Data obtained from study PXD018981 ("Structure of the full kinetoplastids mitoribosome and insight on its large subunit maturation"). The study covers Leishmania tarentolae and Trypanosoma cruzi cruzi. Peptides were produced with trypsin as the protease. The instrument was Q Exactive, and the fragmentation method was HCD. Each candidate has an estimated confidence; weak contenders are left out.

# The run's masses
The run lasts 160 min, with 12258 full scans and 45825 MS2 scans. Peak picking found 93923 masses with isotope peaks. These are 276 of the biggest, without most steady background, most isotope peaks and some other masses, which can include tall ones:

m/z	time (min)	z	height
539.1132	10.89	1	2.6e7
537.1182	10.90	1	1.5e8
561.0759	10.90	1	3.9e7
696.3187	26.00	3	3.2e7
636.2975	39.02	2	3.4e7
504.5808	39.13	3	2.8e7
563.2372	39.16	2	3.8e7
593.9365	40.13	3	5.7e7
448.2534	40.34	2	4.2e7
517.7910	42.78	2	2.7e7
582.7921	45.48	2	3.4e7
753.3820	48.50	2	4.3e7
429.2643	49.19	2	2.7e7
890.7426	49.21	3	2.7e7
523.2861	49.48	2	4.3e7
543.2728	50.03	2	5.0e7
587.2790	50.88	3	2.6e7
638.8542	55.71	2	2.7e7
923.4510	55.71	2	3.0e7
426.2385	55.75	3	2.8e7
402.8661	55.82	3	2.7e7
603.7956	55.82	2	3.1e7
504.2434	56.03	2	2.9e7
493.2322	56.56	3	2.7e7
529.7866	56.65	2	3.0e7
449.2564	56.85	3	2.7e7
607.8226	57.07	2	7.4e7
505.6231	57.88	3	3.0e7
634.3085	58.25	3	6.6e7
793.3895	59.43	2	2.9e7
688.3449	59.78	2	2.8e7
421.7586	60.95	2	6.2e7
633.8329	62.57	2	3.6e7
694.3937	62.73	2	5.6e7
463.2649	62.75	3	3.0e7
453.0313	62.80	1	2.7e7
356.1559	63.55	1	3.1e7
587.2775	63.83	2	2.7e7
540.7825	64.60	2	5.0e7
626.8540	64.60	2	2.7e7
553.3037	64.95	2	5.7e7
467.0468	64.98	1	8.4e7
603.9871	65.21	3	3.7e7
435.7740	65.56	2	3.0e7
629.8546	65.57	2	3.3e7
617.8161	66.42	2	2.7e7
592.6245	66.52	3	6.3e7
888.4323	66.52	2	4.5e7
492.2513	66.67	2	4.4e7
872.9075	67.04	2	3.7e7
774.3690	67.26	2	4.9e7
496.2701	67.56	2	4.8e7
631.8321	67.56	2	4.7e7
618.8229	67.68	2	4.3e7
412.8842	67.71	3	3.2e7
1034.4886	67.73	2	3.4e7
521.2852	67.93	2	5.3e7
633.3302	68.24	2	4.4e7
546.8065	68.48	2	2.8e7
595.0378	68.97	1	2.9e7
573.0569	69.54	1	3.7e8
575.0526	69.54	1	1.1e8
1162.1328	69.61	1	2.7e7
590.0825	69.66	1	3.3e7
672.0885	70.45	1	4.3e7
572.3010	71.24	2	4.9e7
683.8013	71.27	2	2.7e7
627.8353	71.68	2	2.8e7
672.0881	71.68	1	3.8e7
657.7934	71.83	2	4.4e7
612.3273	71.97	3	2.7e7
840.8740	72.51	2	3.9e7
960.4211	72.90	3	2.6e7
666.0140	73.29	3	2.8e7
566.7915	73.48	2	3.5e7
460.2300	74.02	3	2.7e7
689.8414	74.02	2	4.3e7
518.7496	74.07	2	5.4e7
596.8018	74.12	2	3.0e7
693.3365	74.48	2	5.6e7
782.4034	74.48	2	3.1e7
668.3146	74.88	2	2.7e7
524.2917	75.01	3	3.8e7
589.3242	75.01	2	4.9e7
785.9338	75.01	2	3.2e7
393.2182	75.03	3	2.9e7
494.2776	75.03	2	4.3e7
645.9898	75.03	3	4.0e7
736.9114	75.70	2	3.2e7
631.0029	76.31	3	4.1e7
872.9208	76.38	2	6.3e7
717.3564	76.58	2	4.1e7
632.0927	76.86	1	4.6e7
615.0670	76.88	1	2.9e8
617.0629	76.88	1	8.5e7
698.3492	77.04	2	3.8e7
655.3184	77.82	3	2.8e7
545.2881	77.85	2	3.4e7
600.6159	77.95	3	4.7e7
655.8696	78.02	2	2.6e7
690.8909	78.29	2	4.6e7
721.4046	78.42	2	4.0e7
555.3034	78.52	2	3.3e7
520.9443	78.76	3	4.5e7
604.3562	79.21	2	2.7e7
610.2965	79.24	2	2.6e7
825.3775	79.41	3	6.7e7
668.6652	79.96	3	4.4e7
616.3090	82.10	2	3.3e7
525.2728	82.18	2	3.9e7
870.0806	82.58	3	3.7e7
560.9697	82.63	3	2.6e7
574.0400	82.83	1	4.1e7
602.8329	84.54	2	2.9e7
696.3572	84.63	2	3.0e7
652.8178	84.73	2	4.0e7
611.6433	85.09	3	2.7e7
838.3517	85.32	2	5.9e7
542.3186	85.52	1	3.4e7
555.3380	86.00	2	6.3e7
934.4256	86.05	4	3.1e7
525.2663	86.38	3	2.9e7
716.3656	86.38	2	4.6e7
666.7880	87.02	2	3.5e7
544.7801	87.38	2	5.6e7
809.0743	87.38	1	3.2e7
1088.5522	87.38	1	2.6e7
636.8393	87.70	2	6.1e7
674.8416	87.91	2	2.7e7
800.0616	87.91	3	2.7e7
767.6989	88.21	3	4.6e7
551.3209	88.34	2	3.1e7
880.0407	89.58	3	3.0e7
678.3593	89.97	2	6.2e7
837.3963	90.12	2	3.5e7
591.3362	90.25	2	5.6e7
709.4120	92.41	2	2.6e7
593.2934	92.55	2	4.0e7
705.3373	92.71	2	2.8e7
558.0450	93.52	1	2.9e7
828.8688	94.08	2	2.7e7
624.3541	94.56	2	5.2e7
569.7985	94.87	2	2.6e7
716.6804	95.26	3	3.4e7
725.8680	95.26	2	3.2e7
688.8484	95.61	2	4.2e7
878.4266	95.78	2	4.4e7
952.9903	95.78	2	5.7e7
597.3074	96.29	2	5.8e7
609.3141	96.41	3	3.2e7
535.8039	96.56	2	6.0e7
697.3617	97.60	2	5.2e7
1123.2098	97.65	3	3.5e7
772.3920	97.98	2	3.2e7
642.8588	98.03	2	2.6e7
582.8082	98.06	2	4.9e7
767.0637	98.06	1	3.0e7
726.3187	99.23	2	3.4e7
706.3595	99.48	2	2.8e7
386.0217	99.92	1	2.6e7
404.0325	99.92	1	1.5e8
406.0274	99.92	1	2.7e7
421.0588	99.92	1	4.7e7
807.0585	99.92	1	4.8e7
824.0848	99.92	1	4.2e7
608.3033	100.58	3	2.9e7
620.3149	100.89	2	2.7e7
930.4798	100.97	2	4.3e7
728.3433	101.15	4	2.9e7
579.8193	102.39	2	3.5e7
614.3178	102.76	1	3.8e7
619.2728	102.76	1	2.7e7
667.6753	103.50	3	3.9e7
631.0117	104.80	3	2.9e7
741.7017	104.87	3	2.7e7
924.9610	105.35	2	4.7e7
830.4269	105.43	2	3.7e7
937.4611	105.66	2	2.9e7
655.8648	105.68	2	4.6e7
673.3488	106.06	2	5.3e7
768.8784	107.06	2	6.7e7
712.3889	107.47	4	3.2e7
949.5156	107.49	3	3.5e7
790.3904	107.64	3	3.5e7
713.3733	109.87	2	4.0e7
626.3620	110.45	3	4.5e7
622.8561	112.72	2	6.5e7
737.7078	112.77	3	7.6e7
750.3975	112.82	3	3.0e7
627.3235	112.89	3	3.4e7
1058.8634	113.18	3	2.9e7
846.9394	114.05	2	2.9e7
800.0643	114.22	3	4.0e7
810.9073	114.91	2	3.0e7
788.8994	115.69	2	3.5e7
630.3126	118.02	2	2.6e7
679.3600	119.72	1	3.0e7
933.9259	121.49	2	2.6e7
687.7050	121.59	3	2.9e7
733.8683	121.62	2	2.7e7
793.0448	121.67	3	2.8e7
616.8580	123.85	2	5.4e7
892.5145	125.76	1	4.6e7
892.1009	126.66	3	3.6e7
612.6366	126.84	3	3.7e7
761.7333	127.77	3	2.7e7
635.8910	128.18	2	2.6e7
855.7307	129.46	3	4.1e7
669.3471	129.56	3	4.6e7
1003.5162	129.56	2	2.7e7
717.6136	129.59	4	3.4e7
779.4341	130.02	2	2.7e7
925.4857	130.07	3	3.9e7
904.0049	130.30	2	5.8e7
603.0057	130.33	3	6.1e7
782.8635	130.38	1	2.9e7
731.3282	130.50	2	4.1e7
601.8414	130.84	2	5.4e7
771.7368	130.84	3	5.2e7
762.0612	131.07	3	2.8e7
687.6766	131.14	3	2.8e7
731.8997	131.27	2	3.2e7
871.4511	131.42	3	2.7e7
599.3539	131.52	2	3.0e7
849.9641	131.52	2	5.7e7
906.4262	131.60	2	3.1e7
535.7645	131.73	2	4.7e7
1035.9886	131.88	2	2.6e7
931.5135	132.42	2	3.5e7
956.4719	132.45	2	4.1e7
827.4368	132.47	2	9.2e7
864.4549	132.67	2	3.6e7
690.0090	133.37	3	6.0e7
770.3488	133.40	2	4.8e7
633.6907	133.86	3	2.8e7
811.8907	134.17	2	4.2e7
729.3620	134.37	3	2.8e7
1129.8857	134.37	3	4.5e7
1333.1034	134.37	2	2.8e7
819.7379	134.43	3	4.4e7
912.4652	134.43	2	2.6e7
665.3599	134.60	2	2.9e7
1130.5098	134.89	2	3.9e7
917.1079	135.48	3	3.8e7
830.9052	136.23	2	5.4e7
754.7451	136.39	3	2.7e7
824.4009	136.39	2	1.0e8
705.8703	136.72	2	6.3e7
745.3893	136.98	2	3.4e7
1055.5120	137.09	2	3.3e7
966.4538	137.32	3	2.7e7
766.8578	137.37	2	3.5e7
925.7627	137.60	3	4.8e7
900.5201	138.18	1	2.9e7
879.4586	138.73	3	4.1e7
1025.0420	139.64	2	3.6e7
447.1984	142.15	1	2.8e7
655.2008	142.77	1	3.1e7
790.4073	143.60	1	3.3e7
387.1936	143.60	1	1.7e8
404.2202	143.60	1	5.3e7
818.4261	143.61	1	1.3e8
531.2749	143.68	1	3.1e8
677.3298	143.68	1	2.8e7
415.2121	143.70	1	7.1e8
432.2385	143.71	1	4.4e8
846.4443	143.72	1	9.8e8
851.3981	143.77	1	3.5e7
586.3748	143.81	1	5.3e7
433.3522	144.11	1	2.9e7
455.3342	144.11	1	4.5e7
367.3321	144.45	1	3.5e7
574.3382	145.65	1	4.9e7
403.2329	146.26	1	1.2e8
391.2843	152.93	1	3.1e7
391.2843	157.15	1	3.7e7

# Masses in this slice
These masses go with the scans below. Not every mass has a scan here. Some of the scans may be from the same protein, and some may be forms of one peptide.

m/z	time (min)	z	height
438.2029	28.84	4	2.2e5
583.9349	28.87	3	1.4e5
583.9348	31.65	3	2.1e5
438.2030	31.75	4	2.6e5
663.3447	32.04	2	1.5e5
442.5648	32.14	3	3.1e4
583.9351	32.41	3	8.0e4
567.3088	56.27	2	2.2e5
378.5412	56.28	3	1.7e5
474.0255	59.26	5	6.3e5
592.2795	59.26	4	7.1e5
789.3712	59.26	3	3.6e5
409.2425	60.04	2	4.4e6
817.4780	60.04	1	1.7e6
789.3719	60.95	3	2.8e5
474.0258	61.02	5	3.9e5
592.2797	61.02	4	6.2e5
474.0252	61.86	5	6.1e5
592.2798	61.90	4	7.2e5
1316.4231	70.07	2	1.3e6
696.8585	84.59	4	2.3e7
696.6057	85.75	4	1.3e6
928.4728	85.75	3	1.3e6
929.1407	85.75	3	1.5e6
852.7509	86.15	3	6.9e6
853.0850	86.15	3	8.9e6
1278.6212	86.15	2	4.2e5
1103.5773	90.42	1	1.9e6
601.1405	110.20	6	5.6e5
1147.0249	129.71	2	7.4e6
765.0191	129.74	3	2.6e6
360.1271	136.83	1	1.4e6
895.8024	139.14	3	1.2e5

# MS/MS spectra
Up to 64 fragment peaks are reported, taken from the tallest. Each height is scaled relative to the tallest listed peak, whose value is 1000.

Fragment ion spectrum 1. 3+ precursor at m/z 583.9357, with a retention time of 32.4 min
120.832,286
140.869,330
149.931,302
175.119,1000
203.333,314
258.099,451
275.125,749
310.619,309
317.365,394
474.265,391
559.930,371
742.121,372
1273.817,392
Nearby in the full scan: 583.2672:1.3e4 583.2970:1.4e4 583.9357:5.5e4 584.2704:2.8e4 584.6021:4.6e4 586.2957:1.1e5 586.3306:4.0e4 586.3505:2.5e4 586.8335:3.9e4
Likeliest peptide: HHSPDRDSSQEIADR
Match confidence: uncertain, 60%
Other possibilities: none
Matched peaks: 175.119: y1+, 275.125: b2+, 474.265: y4+

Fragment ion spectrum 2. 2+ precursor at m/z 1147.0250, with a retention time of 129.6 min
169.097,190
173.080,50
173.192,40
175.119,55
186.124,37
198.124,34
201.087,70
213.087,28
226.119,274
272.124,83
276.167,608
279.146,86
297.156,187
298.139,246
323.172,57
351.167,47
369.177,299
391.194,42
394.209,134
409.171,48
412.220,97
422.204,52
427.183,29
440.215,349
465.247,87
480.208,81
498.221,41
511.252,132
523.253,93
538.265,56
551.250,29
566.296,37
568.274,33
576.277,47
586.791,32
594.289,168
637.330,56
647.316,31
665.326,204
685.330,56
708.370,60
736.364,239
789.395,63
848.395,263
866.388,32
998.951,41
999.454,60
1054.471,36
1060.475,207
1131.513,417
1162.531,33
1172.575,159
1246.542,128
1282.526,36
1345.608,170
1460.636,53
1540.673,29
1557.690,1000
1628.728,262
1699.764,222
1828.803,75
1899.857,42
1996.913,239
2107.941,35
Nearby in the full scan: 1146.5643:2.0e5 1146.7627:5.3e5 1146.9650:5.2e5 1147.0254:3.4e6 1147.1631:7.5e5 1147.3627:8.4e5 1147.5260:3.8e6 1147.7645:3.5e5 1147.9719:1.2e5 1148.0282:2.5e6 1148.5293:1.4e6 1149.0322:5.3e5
Likeliest peptide: APQPAEAAPDVDAPDYFFDTR
Match confidence: secure, 99%
Other possibilities: none
Matched peaks: 1557.690: y13+, 276.167: y2+, 1131.513: y9+, 440.215: int. PAEAA, 369.177: int. PAEA, 226.119: int. PQ, 848.395: y6+, 1628.728: y14+, 298.139: int. PAE, 1996.913: y18+, 736.364: b8+, 1699.764: y15+, 1060.475: y8+, 665.326: b7+, 169.097: b2+, 297.156: b3+, 1345.608: y11+, 594.289: b6+, 394.209: b4+, 1246.542: y10+, 523.253: int. PQPAE, 465.247: b5+, 279.146: b3-H2O+, 272.124: int. AEA, 1828.803: y16+, 201.087: int. AE, 999.454: y18++ isotope, 708.370: a8+, 323.172: int. PQP, 538.265: y4+, 637.330: a7+, 685.330: y5+, 175.119: y1+, 1460.636: y12+, 576.277: b6-H2O+, 1899.857: y17+, 391.194: y3+, 498.221: int. PDVDA, 998.951: y18++, 566.296: a6+, 1054.471: y19-NH3++, 2107.941: y19-NH3+, 198.124: int. PQ-CO, 1162.531: b12+, 647.316: b7-H2O+, 427.183: int. PDVD, 1540.673: y13-NH3+, 213.087: int. PD

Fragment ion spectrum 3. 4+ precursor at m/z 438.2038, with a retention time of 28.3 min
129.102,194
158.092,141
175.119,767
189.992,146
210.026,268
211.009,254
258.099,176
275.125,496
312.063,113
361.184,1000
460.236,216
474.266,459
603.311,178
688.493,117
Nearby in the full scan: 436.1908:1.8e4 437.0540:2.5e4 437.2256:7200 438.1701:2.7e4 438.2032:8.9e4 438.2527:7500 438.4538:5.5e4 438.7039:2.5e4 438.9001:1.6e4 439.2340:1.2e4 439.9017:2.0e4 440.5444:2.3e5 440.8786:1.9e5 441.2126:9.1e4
Likeliest peptide: HHSPDRDSSQEIADR
Match confidence: probable, 90%
Other possibilities: none
Matched peaks: 361.184: y3+, 175.119: y1+, 275.125: b2+, 474.266: y4+, 603.311: y5+, 158.092: y1-NH3+

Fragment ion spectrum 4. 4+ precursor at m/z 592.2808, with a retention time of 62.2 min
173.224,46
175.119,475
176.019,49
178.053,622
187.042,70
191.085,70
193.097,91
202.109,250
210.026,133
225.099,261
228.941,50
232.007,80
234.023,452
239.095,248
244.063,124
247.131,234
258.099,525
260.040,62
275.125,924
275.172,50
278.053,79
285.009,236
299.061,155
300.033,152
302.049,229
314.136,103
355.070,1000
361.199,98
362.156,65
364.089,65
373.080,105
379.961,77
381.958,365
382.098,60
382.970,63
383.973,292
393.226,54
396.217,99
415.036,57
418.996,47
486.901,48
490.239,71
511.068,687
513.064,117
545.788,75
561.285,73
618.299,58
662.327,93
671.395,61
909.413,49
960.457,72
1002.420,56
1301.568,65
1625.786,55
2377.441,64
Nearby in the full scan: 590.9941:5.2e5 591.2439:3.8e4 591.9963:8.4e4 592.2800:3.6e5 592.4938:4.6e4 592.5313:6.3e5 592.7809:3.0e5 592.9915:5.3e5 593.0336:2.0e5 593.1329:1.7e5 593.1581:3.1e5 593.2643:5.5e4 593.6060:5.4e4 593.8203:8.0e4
Likeliest peptide: HHSPDRDSSQEIADRQNAFR
Match confidence: probable, 90%
Other possibilities: none
Matched peaks: 275.125: b2+, 175.119: y1+, 247.131: a2+, 396.217: y6++, 545.788: y9++, 960.457: y8-NH3+, 490.239: y4-NH3+, 362.156: b3+, 618.299: y5-NH3+, 393.226: y3+

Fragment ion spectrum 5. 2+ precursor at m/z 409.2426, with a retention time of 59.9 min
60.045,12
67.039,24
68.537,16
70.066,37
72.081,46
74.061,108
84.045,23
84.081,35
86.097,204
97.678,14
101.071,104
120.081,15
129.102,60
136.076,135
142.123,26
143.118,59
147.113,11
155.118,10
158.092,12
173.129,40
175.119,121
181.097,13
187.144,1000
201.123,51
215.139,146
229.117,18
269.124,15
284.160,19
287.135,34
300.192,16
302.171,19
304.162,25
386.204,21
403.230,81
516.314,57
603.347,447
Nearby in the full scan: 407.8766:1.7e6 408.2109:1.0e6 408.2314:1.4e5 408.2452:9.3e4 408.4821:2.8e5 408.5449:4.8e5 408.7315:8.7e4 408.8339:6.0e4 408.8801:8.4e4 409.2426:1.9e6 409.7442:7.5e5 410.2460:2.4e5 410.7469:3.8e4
Likeliest peptide: TLSLVER
Match confidence: secure, 98%
Other possibilities: none
Matched peaks: 187.144: a2+, 603.347: y5+, 86.097: Imm-L/I, 215.139: b2+, 175.119: y1+, 74.061: a1+, 403.230: y3+, 516.314: y4+, 201.123: int. LS, 72.081: Imm-V, 173.129: int. LS-CO, 287.135: y2-NH3+, 304.162: y2+, 84.045: Imm-E-H2O, 386.204: y3-NH3+, 284.160: b3-H2O+, 302.171: b3+, 229.117: int. VE, 300.192: int. SLV, 60.045: Imm-S, 158.092: y1-NH3+

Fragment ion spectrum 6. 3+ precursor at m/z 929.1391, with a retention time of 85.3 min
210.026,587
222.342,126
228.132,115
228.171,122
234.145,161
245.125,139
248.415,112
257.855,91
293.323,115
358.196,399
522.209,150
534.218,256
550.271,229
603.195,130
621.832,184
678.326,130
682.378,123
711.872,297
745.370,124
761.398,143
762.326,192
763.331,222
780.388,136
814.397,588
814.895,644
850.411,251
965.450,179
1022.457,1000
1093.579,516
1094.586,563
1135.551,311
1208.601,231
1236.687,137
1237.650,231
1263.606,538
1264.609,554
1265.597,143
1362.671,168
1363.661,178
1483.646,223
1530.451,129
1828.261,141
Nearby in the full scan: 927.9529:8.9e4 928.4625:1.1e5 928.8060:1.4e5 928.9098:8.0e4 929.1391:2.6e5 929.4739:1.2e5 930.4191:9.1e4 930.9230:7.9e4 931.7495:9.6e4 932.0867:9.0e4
Likeliest peptide: VKLAAEHTAESVGQ[Deamidated]VGALGDATQGC[Carbamidomethyl]VSK at M+1
Match confidence: uncertain, 50%
Other possibilities: VKLAAEHTAESVGQVGALGDATQGC[Carbamidomethyl]VSK at M+2 (uncertain, 40%)
A deamidated peptide is hard to tell from a heavier isotope of the unmodified one.
Matched peaks for the first candidate: 1022.457: y10+, 1264.609: y13+ isotope, 1263.606: y13+, 1135.551: y11+, 711.872: b14++, 850.411: y8+, 550.271: y5+, 965.450: y9+, 1362.671: y14+, 234.145: y2+, 761.398: b15++, 678.326: y6+, 228.171: b2+

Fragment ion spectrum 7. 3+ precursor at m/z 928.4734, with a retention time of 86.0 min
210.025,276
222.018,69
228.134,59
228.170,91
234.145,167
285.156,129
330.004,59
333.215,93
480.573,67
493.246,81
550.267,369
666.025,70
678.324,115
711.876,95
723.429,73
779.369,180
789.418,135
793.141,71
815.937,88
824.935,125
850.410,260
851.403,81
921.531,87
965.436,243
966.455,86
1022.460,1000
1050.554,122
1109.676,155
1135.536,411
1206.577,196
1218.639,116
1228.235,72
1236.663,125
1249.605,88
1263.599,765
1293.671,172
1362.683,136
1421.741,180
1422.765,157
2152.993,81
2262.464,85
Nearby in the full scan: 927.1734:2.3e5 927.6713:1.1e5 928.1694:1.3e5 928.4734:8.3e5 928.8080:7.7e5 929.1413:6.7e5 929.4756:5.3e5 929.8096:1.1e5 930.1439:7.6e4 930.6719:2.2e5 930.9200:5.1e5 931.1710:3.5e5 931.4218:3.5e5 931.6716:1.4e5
Likeliest peptide: VKLAAEHTAESVGQVGALGDATQGC[Carbamidomethyl]VSK
Match confidence: secure, 99%
Other possibilities: none
Matched peaks: 1022.460: y10+, 1263.599: y13+, 1135.536: y11+, 550.267: y5+, 850.410: y8+, 965.436: y9+, 1206.577: y12+, 779.369: y7+, 1421.741: b14+, 1293.671: b13+, 234.145: y2+, 1362.683: y14+, 789.418: b16++, 285.156: int. VGQ, 824.935: b17++, 1236.663: b12+, 1050.554: b10+, 1218.639: b12-H2O+, 678.324: y6+, 333.215: y3+, 228.170: b2+, 815.937: b17-H2O++, 493.246: y4+, 228.134: int. QV

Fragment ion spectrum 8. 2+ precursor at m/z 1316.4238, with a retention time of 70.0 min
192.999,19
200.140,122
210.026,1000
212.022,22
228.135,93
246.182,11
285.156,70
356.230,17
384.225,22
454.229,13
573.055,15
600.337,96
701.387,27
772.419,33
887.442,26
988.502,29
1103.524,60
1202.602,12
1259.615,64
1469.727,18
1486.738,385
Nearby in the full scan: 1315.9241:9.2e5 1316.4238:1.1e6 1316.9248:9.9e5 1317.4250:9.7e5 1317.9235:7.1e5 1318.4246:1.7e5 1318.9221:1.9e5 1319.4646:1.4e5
Likeliest peptide: unidentified

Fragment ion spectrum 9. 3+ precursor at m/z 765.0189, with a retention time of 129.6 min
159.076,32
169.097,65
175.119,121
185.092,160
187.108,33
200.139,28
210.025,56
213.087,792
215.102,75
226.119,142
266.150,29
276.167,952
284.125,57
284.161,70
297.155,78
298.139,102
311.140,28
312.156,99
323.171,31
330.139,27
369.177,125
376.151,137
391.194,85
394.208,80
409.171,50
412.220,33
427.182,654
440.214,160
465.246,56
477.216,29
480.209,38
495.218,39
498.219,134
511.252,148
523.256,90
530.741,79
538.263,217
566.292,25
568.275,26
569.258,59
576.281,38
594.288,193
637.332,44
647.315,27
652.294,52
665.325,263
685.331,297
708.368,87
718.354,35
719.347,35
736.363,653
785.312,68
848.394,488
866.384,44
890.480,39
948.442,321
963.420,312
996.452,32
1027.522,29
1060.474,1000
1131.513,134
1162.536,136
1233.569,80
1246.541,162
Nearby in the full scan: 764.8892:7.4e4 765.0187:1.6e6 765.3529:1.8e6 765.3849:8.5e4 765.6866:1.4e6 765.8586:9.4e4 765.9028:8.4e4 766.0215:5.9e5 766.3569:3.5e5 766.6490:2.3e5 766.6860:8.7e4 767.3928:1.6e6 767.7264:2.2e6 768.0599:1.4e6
The same neutral mass as scan 2, in a different charge state and at about the same time. Recurring here: scan 2's y2+, y3+, y4+, y5+, y6+, y8+, y9+ and y10+.
Likeliest peptide: APQPAEAAPDVDAPDYFFDTR
Match confidence: secure, 99%
Other possibilities: none
Matched peaks: 1060.474: y8+, 276.167: y2+, 213.087: int. PD, 427.182: int. PDVD, 736.363: b8+, 848.394: y6+, 948.442: b10+, 963.420: y7+, 685.331: y5+, 665.325: b7+, 538.263: y4+, 594.288: b6+, 1246.541: y10+, 185.092: int. PD-CO, 440.214: int. PAEAA, 226.119: int. PQ, 376.151: int. PDY, 1162.536: b12+, 498.219: int. PDVDA, 1131.513: y9+, 369.177: int. PAEA, 175.119: y1+, 298.139: int. PAE, 312.156: int. PDV, 708.368: a8+, 391.194: y3+, 394.208: b4+, 1233.569: b13+, 530.741: y8++, 297.155: b3+, 215.102: int. DV, 785.312: int. PDYFFD, 169.097: b2+, 284.125: int. APD, 465.246: b5+, 637.332: a7+, 576.281: b6-H2O+, 718.354: b8-H2O+, 187.108: int. DV-CO, 323.171: int. PQP, 311.140: int. YF, 647.315: b7-H2O+, 566.292: a6+

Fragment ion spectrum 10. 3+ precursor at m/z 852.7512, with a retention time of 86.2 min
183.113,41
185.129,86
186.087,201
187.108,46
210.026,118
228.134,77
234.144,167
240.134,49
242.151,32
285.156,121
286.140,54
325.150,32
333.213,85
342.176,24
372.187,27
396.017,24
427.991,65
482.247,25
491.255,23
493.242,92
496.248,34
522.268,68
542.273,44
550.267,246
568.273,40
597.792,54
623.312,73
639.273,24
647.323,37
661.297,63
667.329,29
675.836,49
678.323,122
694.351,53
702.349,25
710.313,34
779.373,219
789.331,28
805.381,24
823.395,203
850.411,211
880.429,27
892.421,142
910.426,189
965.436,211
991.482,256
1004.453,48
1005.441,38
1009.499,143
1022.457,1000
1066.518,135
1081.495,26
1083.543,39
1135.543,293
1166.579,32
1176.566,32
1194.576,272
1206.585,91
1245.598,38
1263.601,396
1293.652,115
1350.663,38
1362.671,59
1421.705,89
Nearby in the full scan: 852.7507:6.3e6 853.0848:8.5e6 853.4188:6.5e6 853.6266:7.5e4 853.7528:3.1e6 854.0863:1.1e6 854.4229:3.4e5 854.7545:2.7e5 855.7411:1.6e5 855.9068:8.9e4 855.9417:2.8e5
Compared with scan 7, this peptide measures about 227.17 Da lighter. Shared peaks include that scan's y7+, y8+, y9+, y10+, y11+, y12+, y13+ and y14+. Shifted by that mass, divided by the ion's charge: that scan's b10+ to 823.395 (b8+ here), b12+ to 1009.499 (b10+ here), b13+ to 1066.518 (b11+ here), b14+ to 1194.576 (b12+ here), b16++ to 675.836 (b14++ here).
Likeliest peptide: LAAEHTAESVGQVGALGDATQGC[Carbamidomethyl]VSK
Match confidence: secure, 99%
Other possibilities: none
Matched peaks: 1022.457: y10+, 1263.601: y13+, 1135.543: y11+, 1194.576: b12+, 991.482: b10-H2O+, 550.267: y5+, 779.373: y7+, 965.436: y9+, 850.411: y8+, 823.395: b8+, 186.087: int. GQ, 910.426: b9+, 234.144: y2+, 1009.499: b10+, 892.421: b9-H2O+, 1066.518: b11+, 678.323: y6+, 285.156: int. VGQ, 1293.652: b13+, 493.242: y4+, 1206.585: y12+, 1421.705: b15+, 185.129: b2+, 333.213: y3+, 228.134: int. QV, 623.312: b6+, 522.268: b5+, 661.297: y6-NH3+, 1362.671: y14+, 286.140: int. LGD, 597.792: b12++, 694.351: b7+, 675.836: b14++, 1004.453: y10-H2O+, 187.108: int. SV, 568.273: y11++, 1005.441: y10-NH3+, 1350.663: b14+, 1245.598: y13-H2O+, 647.323: b13++, 496.248: b10-H2O++, 242.151: int. GAL, 1176.566: b12-H2O+, 1166.579: a12+, 667.329: b14-NH3++, 880.429: b19-H2O++, 372.187: int. SVGQ, 702.349: b15-H2O++, 342.176: int. GQVG, 805.381: b8-H2O+

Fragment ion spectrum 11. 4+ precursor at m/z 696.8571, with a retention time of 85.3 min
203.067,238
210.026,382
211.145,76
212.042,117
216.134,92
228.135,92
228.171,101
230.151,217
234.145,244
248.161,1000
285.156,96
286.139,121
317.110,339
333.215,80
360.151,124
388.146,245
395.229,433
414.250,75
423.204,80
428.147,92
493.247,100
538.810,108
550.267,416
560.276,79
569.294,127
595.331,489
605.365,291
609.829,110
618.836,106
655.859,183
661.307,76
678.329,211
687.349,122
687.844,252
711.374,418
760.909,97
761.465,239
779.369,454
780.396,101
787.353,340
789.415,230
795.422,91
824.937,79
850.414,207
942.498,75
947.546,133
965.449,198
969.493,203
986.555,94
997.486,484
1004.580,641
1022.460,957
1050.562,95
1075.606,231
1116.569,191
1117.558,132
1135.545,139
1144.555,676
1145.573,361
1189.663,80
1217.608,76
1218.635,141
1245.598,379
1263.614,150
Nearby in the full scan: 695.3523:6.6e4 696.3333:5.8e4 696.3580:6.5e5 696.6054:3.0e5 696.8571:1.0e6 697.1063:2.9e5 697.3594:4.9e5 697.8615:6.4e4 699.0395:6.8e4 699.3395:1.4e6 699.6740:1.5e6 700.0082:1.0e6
Likeliest peptide: VKLAAEHTAESVGQVGALGDATQGC[Carbamidomethyl]VSK at M+1
Match confidence: secure, 99%
Other possibilities: none
Matched peaks: 1022.460: y10+, 779.369: y7+, 711.374: b14++, 550.267: y5+, 1245.598: y13-H2O+, 234.145: y2+, 789.415: b16++, 678.329: y6+, 850.414: y8+, 965.449: y9+, 1263.614: y13+, 1218.635: b12-H2O+, 1135.545: y11+, 1117.558: b23++, 569.294: b11++, 286.139: int. LGD, 609.829: b12-H2O++, 618.836: b12++, 228.171: b2+, 493.247: y4+, 760.909: b15++, 285.156: int. VGQ, 1050.562: b10+, 216.134: y2-H2O+, 228.135: int. VGA, 333.215: y3+, 824.937: b17++, 661.307: y6-NH3+, 1217.608: b25-NH3++, 211.145: b2-NH3+

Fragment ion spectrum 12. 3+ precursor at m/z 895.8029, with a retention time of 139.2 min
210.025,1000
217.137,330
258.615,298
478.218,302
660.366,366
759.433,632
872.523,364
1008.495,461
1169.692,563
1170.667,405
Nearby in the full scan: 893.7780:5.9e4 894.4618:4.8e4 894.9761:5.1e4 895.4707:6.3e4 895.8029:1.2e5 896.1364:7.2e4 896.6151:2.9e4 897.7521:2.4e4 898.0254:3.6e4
Likeliest peptide: MIANGAHALEWFSSPSLLVTEALAR at M+1
Match confidence: uncertain, 60%
Other possibilities: none
Matched peaks: 759.433: y7+, 1169.692: y11+, 1008.495: b10+, 660.366: y6+, 872.523: y8+, 217.137: a2+

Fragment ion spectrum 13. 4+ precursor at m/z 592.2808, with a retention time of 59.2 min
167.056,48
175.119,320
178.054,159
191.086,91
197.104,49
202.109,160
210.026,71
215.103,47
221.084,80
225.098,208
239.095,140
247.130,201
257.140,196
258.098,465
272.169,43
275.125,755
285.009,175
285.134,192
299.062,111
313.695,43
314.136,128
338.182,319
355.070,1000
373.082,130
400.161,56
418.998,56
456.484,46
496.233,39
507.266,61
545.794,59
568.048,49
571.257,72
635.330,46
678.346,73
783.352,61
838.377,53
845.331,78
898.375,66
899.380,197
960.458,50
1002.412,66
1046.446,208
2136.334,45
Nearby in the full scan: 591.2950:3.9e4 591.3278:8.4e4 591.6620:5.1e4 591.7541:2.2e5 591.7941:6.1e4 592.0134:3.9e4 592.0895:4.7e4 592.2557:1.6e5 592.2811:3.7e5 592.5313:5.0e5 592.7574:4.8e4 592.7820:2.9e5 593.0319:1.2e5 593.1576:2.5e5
Same precursor as scan 4, but 3 min earlier. Recurring here: that scan's b2+, y1+ and y9++.
Likeliest peptide: HHSPDRDSSQEIADRQNAFR
Match confidence: probable, 90%
Other possibilities: none
Matched peaks: 275.125: b2+, 175.119: y1+, 247.130: a2+, 1002.412: b9-NH3+, 507.266: y4+, 545.794: y9++, 960.458: y8-NH3+, 635.330: y5+

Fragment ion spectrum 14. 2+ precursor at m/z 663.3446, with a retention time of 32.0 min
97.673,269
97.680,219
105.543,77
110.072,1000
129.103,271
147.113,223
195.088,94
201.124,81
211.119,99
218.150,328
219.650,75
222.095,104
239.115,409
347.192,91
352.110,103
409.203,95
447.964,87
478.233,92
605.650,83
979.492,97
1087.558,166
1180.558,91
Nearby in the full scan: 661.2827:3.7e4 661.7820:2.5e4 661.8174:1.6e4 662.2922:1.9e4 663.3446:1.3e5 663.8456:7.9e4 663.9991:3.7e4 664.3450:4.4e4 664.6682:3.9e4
Likeliest peptide: HTVNAGQSAIEAK
Match confidence: probable, 90%
Other possibilities: none
Matched peaks: 110.072: Imm-H, 239.115: b2+, 218.150: y2+, 129.103: y1-H2O+, 147.113: y1+, 1087.558: y11+, 211.119: a2+, 979.492: b10+, 347.192: y3+, 201.124: y2-NH3+

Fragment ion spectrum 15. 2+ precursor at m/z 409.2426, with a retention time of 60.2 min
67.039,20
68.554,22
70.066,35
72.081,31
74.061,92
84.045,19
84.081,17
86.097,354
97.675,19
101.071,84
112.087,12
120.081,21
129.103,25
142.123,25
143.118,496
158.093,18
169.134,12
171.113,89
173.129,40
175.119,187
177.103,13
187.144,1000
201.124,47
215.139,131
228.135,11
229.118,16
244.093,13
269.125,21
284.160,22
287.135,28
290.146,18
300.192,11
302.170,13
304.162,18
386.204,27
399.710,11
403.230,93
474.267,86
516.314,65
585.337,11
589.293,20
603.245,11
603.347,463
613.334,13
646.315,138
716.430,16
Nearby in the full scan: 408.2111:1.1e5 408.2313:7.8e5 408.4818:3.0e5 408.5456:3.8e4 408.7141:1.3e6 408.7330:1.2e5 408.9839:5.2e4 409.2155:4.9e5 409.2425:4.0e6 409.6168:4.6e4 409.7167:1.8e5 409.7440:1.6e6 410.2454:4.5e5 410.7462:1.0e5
Same precursor as scan 5 and at about the same time. Recurring here: scan 5's b2+, b3+, y1+, y2+, y3+, y4+ and y5+.
Likeliest peptide: TLSLVER
Match confidence: secure, 99%
Other possibilities: none
Matched peaks: 187.144: a2+, 603.347: y5+, 86.097: Imm-L/I, 175.119: y1+, 215.139: b2+, 403.230: y3+, 74.061: a1+, 516.314: y4+, 201.124: int. LS, 173.129: int. LS-CO, 72.081: Imm-V, 287.135: y2-NH3+, 386.204: y3-NH3+, 284.160: b3-H2O+, 84.045: Imm-E-H2O, 158.093: y1-NH3+, 304.162: y2+, 716.430: y6+, 229.118: int. VE, 302.170: b3+, 112.087: Imm-R-NH3, 300.192: int. SLV, 585.337: y5-H2O+
Further peaks fit a co-eluting peptide: GLGDALDR, 2+, precursor 408.71. Ions: 171.113: b2+, 228.135: b3+, 290.146: y2+, 474.267: y4+, 589.293: y5+, 646.315: y6+

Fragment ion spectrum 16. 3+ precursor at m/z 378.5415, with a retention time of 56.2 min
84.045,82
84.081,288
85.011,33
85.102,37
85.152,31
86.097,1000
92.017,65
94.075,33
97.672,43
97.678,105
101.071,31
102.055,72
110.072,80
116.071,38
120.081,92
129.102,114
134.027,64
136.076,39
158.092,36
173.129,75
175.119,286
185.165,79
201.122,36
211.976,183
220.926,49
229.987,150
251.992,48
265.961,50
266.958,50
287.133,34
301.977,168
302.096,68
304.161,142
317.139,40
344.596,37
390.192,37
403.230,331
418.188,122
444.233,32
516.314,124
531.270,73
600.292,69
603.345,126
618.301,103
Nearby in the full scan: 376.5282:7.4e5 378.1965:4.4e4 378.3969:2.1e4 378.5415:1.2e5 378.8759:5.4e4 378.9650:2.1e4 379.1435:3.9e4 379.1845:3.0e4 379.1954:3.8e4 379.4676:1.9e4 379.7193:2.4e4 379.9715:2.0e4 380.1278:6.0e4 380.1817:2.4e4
Against scan 5, the neutral mass is about 316.13 Da heavier. Shared peaks include scan 5's y1+, y2+, y3+, y4+ and y5+. Moved by the same mass: scan 5's b2+ to 531.270 (b4+ here), b3+ to 618.301 (b5+ here).
Likeliest peptide: C[Carbamidomethyl]RTLSLVER
Match confidence: secure, 99%
Other possibilities: none
Matched peaks: 86.097: Imm-L/I, 403.230: y3+, 175.119: y1+, 304.161: y2+, 603.345: y5+, 516.314: y4+, 418.188: b3+, 618.301: b5+, 84.045: Imm-E-H2O, 173.129: int. LS-CO, 531.270: b4+, 102.055: Imm-E, 600.292: b5-H2O+, 317.139: b2+, 390.192: a3+, 201.122: int. LS, 158.092: y1-NH3+, 287.133: y2-NH3+

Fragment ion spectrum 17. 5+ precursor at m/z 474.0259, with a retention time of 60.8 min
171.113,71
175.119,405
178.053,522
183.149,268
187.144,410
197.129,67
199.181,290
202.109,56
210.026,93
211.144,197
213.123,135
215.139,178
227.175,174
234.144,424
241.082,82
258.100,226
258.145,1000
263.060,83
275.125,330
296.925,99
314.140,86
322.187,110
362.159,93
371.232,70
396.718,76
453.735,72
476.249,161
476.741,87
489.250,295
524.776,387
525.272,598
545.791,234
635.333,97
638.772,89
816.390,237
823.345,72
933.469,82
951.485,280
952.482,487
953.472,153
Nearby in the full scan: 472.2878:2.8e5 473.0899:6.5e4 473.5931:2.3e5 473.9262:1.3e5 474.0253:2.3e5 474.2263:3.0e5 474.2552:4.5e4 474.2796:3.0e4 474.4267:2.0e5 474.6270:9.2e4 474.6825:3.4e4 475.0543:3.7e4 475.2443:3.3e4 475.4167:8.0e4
Same neutral mass as scan 4, in a different charge state. Recurring here: scan 4's b2+, b3+, y1+ and y9++.
Likeliest peptide: HHSPDRDSSQEIADRQNAFR
Match confidence: probable, 90%
Other possibilities: none
Matched peaks: 175.119: y1+, 275.125: b2+, 489.250: y8++, 545.791: y9++, 322.187: y2+, 635.333: y5+, 362.159: b3+, 638.772: b11++, 453.735: y7++
Further peaks fit a co-eluting peptide: SGLLPPSYKQNSK, 3+, precursor 473.59. Ions: 234.144: y2+, 258.145: b3+, 371.232: b4+, 476.249: y4+, 951.485: y8+

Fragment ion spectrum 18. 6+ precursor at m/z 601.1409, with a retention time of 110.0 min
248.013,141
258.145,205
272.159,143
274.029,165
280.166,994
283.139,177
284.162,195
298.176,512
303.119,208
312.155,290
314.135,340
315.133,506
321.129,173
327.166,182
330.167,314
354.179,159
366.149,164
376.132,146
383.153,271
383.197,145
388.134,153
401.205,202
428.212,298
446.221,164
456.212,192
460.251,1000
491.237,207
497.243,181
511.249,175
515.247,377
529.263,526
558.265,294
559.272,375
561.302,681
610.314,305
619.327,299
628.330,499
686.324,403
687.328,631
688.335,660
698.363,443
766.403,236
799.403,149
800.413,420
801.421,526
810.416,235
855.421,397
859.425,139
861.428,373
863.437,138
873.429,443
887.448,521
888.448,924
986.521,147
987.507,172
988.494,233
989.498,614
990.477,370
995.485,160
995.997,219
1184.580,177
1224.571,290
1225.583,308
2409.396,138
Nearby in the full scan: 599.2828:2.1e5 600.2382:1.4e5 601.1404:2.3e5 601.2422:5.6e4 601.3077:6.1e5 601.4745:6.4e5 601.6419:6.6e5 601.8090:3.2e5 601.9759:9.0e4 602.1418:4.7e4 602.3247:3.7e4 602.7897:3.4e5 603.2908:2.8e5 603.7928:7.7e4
Likeliest peptide: none found

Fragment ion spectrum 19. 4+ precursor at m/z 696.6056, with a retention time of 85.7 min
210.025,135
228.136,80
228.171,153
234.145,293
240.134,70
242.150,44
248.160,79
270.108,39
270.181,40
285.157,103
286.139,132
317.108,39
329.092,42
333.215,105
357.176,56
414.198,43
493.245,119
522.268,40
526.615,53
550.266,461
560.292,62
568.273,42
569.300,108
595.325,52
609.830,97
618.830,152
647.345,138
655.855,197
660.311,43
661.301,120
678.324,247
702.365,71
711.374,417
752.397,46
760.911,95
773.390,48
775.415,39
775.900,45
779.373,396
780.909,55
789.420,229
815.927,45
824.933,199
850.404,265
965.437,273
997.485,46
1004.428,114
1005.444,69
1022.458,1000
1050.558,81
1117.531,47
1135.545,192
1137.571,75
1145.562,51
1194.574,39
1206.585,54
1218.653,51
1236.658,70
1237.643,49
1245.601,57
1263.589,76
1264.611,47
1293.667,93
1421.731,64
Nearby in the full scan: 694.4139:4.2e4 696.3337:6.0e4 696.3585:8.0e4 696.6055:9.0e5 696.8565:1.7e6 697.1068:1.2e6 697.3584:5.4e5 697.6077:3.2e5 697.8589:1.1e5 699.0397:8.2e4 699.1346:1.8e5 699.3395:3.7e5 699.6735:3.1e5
Same neutral mass as scan 7, at another charge and at about the same time. The peaks in common include that scan's y6+, y7+, y8+, y9+, y10+, y11+, y12+ and y13+.
Likeliest peptide: VKLAAEHTAESVGQVGALGDATQGC[Carbamidomethyl]VSK
Match confidence: secure, 99%
Other possibilities: none
Matched peaks: 1022.458: y10+, 550.266: y5+, 711.374: b14++, 779.373: y7+, 234.145: y2+, 965.437: y9+, 850.404: y8+, 678.324: y6+, 789.420: b16++, 824.933: b17++, 1135.545: y11+, 228.171: b2+, 618.830: b12++, 647.345: b13++, 286.139: int. LGD, 661.301: y6-NH3+, 493.245: y4+, 569.300: b11++, 333.215: y3+, 285.157: int. VGQ, 609.830: b12-H2O++, 760.911: b15++, 1293.667: b13+, 1050.558: b10+, 228.136: int. QV, 1263.589: y13+, 702.365: b14-H2O++, 1236.658: b12+, 1421.731: b14+, 560.292: b11-H2O++, 1245.601: y13-H2O+, 357.176: int. ALGD, 780.909: b16-NH3++, 1206.585: y12+, 526.615: b16+++, 1218.653: b12-H2O+, 1117.531: y11-H2O+, 752.397: b15-NH3++, 815.927: b17-H2O++, 242.150: int. GAL, 660.311: y6-H2O+, 568.273: y11++

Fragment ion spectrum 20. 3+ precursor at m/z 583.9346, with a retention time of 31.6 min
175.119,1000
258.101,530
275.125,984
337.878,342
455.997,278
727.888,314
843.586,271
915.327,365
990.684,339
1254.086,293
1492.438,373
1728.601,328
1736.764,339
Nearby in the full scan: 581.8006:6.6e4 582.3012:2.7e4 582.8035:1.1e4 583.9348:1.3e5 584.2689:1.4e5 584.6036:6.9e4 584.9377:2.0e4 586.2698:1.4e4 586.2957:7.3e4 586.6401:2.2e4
Likeliest peptide: HHSPDRDSSQEIADR
Match confidence: uncertain, 60%
Other possibilities: none
Matched peaks: 175.119: y1+, 275.125: b2+

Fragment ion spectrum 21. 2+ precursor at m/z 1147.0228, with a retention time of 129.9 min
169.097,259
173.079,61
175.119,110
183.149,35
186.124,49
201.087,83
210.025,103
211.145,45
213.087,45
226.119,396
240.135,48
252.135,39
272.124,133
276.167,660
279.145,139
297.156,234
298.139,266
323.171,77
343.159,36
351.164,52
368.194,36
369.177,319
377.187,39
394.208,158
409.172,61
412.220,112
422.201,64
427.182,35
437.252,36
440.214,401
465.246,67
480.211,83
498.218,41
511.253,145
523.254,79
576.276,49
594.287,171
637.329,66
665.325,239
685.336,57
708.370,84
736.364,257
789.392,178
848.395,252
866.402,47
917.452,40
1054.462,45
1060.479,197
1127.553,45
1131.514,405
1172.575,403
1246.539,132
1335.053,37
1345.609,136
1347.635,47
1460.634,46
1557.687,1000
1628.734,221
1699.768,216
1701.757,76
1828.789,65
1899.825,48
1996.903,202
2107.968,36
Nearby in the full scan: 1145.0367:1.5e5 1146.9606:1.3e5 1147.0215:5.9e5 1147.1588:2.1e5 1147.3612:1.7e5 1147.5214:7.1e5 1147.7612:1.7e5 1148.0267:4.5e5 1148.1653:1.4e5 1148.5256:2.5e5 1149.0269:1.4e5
Same neutral mass as scan 9, at another charge and at about the same time. The peaks in common include scan 9's b8+, y1+, y2+, y5+, y6+, y8+, y9+ and y10+.
Likeliest peptide: APQPAEAAPDVDAPDYFFDTR
Match confidence: secure, 99%
Other possibilities: none
Matched peaks: 1557.687: y13+, 276.167: y2+, 1131.514: y9+, 440.214: int. PAEAA, 226.119: int. PQ, 369.177: int. PAEA, 298.139: int. PAE, 169.097: b2+, 736.364: b8+, 848.395: y6+, 665.325: b7+, 297.156: b3+, 1628.734: y14+, 1699.768: y15+, 1996.903: y18+, 1060.479: y8+, 594.287: b6+, 394.208: b4+, 279.145: b3-H2O+, 1345.609: y11+, 272.124: int. AEA, 1246.539: y10+, 175.119: y1+, 708.370: a8+, 201.087: int. AE, 523.254: int. PQPAE, 323.171: int. PQP, 465.246: b5+, 637.329: a7+, 1828.789: y16+, 685.336: y5+, 576.276: b6-H2O+, 240.135: int. AAP, 1899.825: y17+, 1460.634: y12+, 1054.462: y19-NH3++, 213.087: int. PD, 498.218: int. PDVDA, 377.187: b4-NH3+, 437.252: a5+, 343.159: int. AEAA, 427.182: int. PDVD

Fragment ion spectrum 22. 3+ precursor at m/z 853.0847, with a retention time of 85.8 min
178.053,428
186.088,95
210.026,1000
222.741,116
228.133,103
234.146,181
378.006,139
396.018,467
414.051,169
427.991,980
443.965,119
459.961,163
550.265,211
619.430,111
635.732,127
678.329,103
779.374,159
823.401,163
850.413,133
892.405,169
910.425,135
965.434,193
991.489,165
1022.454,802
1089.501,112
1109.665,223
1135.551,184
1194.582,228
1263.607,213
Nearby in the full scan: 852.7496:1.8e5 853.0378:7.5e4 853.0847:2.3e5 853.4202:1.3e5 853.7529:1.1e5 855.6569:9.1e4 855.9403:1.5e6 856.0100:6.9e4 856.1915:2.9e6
Likeliest peptide: LAAEHTAESVGQVGALGDATQGC[Carbamidomethyl]VSK at M+1
Match confidence: probable, 90%
Other possibilities: none
Matched peaks: 1022.454: y10+, 1194.582: b12+, 1263.607: y13+, 550.265: y5+, 965.434: y9+, 1135.551: y11+, 234.146: y2+, 991.489: b10-H2O+, 823.401: b8+, 779.374: y7+, 910.425: b9+, 850.413: y8+, 228.133: int. QV, 678.329: y6+, 186.088: int. GQ

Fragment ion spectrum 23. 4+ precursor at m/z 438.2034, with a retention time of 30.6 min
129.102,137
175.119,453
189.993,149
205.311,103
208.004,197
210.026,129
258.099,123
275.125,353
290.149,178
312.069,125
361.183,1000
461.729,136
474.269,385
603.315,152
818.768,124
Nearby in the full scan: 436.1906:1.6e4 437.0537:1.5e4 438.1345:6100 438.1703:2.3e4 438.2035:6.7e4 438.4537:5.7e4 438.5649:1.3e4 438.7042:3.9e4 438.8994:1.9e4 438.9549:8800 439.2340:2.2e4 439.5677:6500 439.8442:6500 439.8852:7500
Same precursor as scan 3, but 2 min later. The peaks in common include scan 3's b2+, y1+, y3+, y4+ and y5+.
Likeliest peptide: HHSPDRDSSQEIADR
Match confidence: probable, 90%
Other possibilities: none
Matched peaks: 361.183: y3+, 175.119: y1+, 474.269: y4+, 275.125: b2+, 290.149: y2+, 603.315: y5+

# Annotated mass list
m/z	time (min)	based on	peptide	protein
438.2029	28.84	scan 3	HHSPDRDSSQEIADR	Uncharacterized protein (A0A640KCE2)
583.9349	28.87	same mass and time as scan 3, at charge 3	HHSPDRDSSQEIADR	Uncharacterized protein (A0A640KCE2)
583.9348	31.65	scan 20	HHSPDRDSSQEIADR (uncertain)	Uncharacterized protein (A0A640KCE2), if the peptide is right
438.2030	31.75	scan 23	HHSPDRDSSQEIADR	Uncharacterized protein (A0A640KCE2)
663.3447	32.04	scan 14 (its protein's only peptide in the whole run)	HTVNAGQSAIEAK	RNA-editing substrate-binding complex 6 protein domain-containing protein (A0A640KL23) (rests on one peptide)
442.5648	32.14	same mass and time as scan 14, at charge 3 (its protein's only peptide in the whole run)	HTVNAGQSAIEAK	RNA-editing substrate-binding complex 6 protein domain-containing protein (A0A640KL23) (rests on one peptide)
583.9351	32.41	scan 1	HHSPDRDSSQEIADR (uncertain)	Uncharacterized protein (A0A640KCE2), if the peptide is right
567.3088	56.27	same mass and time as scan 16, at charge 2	C[Carbamidomethyl]RTLSLVER	Uncharacterized protein (A0A640KCE2)
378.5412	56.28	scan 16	C[Carbamidomethyl]RTLSLVER	Uncharacterized protein (A0A640KCE2)
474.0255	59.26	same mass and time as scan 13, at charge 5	HHSPDRDSSQEIADRQNAFR	Uncharacterized protein (A0A640KCE2)
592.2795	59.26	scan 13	HHSPDRDSSQEIADRQNAFR	Uncharacterized protein (A0A640KCE2)
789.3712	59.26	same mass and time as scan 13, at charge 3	HHSPDRDSSQEIADRQNAFR	Uncharacterized protein (A0A640KCE2)
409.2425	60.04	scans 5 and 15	TLSLVER	Uncharacterized protein (A0A640KCE2)
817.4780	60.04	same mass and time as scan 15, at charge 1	TLSLVER	Uncharacterized protein (A0A640KCE2)
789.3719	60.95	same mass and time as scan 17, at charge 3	HHSPDRDSSQEIADRQNAFR	Uncharacterized protein (A0A640KCE2)
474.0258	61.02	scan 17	HHSPDRDSSQEIADRQNAFR	Uncharacterized protein (A0A640KCE2)
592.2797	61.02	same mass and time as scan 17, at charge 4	HHSPDRDSSQEIADRQNAFR	Uncharacterized protein (A0A640KCE2)
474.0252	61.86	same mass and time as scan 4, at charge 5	HHSPDRDSSQEIADRQNAFR	Uncharacterized protein (A0A640KCE2)
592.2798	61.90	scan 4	HHSPDRDSSQEIADRQNAFR	Uncharacterized protein (A0A640KCE2)
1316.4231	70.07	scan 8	not assigned	-
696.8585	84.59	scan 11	VKLAAEHTAESVGQVGALGDATQGC[Carbamidomethyl]VSK at M+1	Uncharacterized protein (A0A640KCE2)
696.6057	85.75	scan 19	VKLAAEHTAESVGQVGALGDATQGC[Carbamidomethyl]VSK	Uncharacterized protein (A0A640KCE2)
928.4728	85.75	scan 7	VKLAAEHTAESVGQVGALGDATQGC[Carbamidomethyl]VSK	Uncharacterized protein (A0A640KCE2)
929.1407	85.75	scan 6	VKLAAEHTAESVGQ[Deamidated]VGALGDATQGC[Carbamidomethyl]VSK at M+1 (uncertain)	Uncharacterized protein (A0A640KCE2)
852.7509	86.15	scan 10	LAAEHTAESVGQVGALGDATQGC[Carbamidomethyl]VSK	Uncharacterized protein (A0A640KCE2)
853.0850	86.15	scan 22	LAAEHTAESVGQVGALGDATQGC[Carbamidomethyl]VSK at M+1	Uncharacterized protein (A0A640KCE2)
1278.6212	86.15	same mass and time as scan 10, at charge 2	LAAEHTAESVGQVGALGDATQGC[Carbamidomethyl]VSK	Uncharacterized protein (A0A640KCE2)
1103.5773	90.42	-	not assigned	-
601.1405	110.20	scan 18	not assigned	-
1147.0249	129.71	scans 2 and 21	APQPAEAAPDVDAPDYFFDTR	Uncharacterized protein (A0A640KCE2)
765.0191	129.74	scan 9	APQPAEAAPDVDAPDYFFDTR	Uncharacterized protein (A0A640KCE2)
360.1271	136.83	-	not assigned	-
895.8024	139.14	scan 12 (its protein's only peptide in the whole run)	MIANGAHALEWFSSPSLLVTEALAR at M+1 (uncertain)	RNA-editing substrate-binding complex 6 protein domain-containing protein (A0A640KL23), if the peptide is right (rests on one peptide)

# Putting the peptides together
- Scans 2, 3, 4, 5, 6, 7, 9, 10, 11, 13, 15, 16, 17, 19, 21, 22 and 23: 7 peptides of Uncharacterized protein (LtaPh_1601400, A0A640KCE2). These scans cover residues 139-158 and 189-246 of its 328 residues. Scans 1 and 20 may belong here too.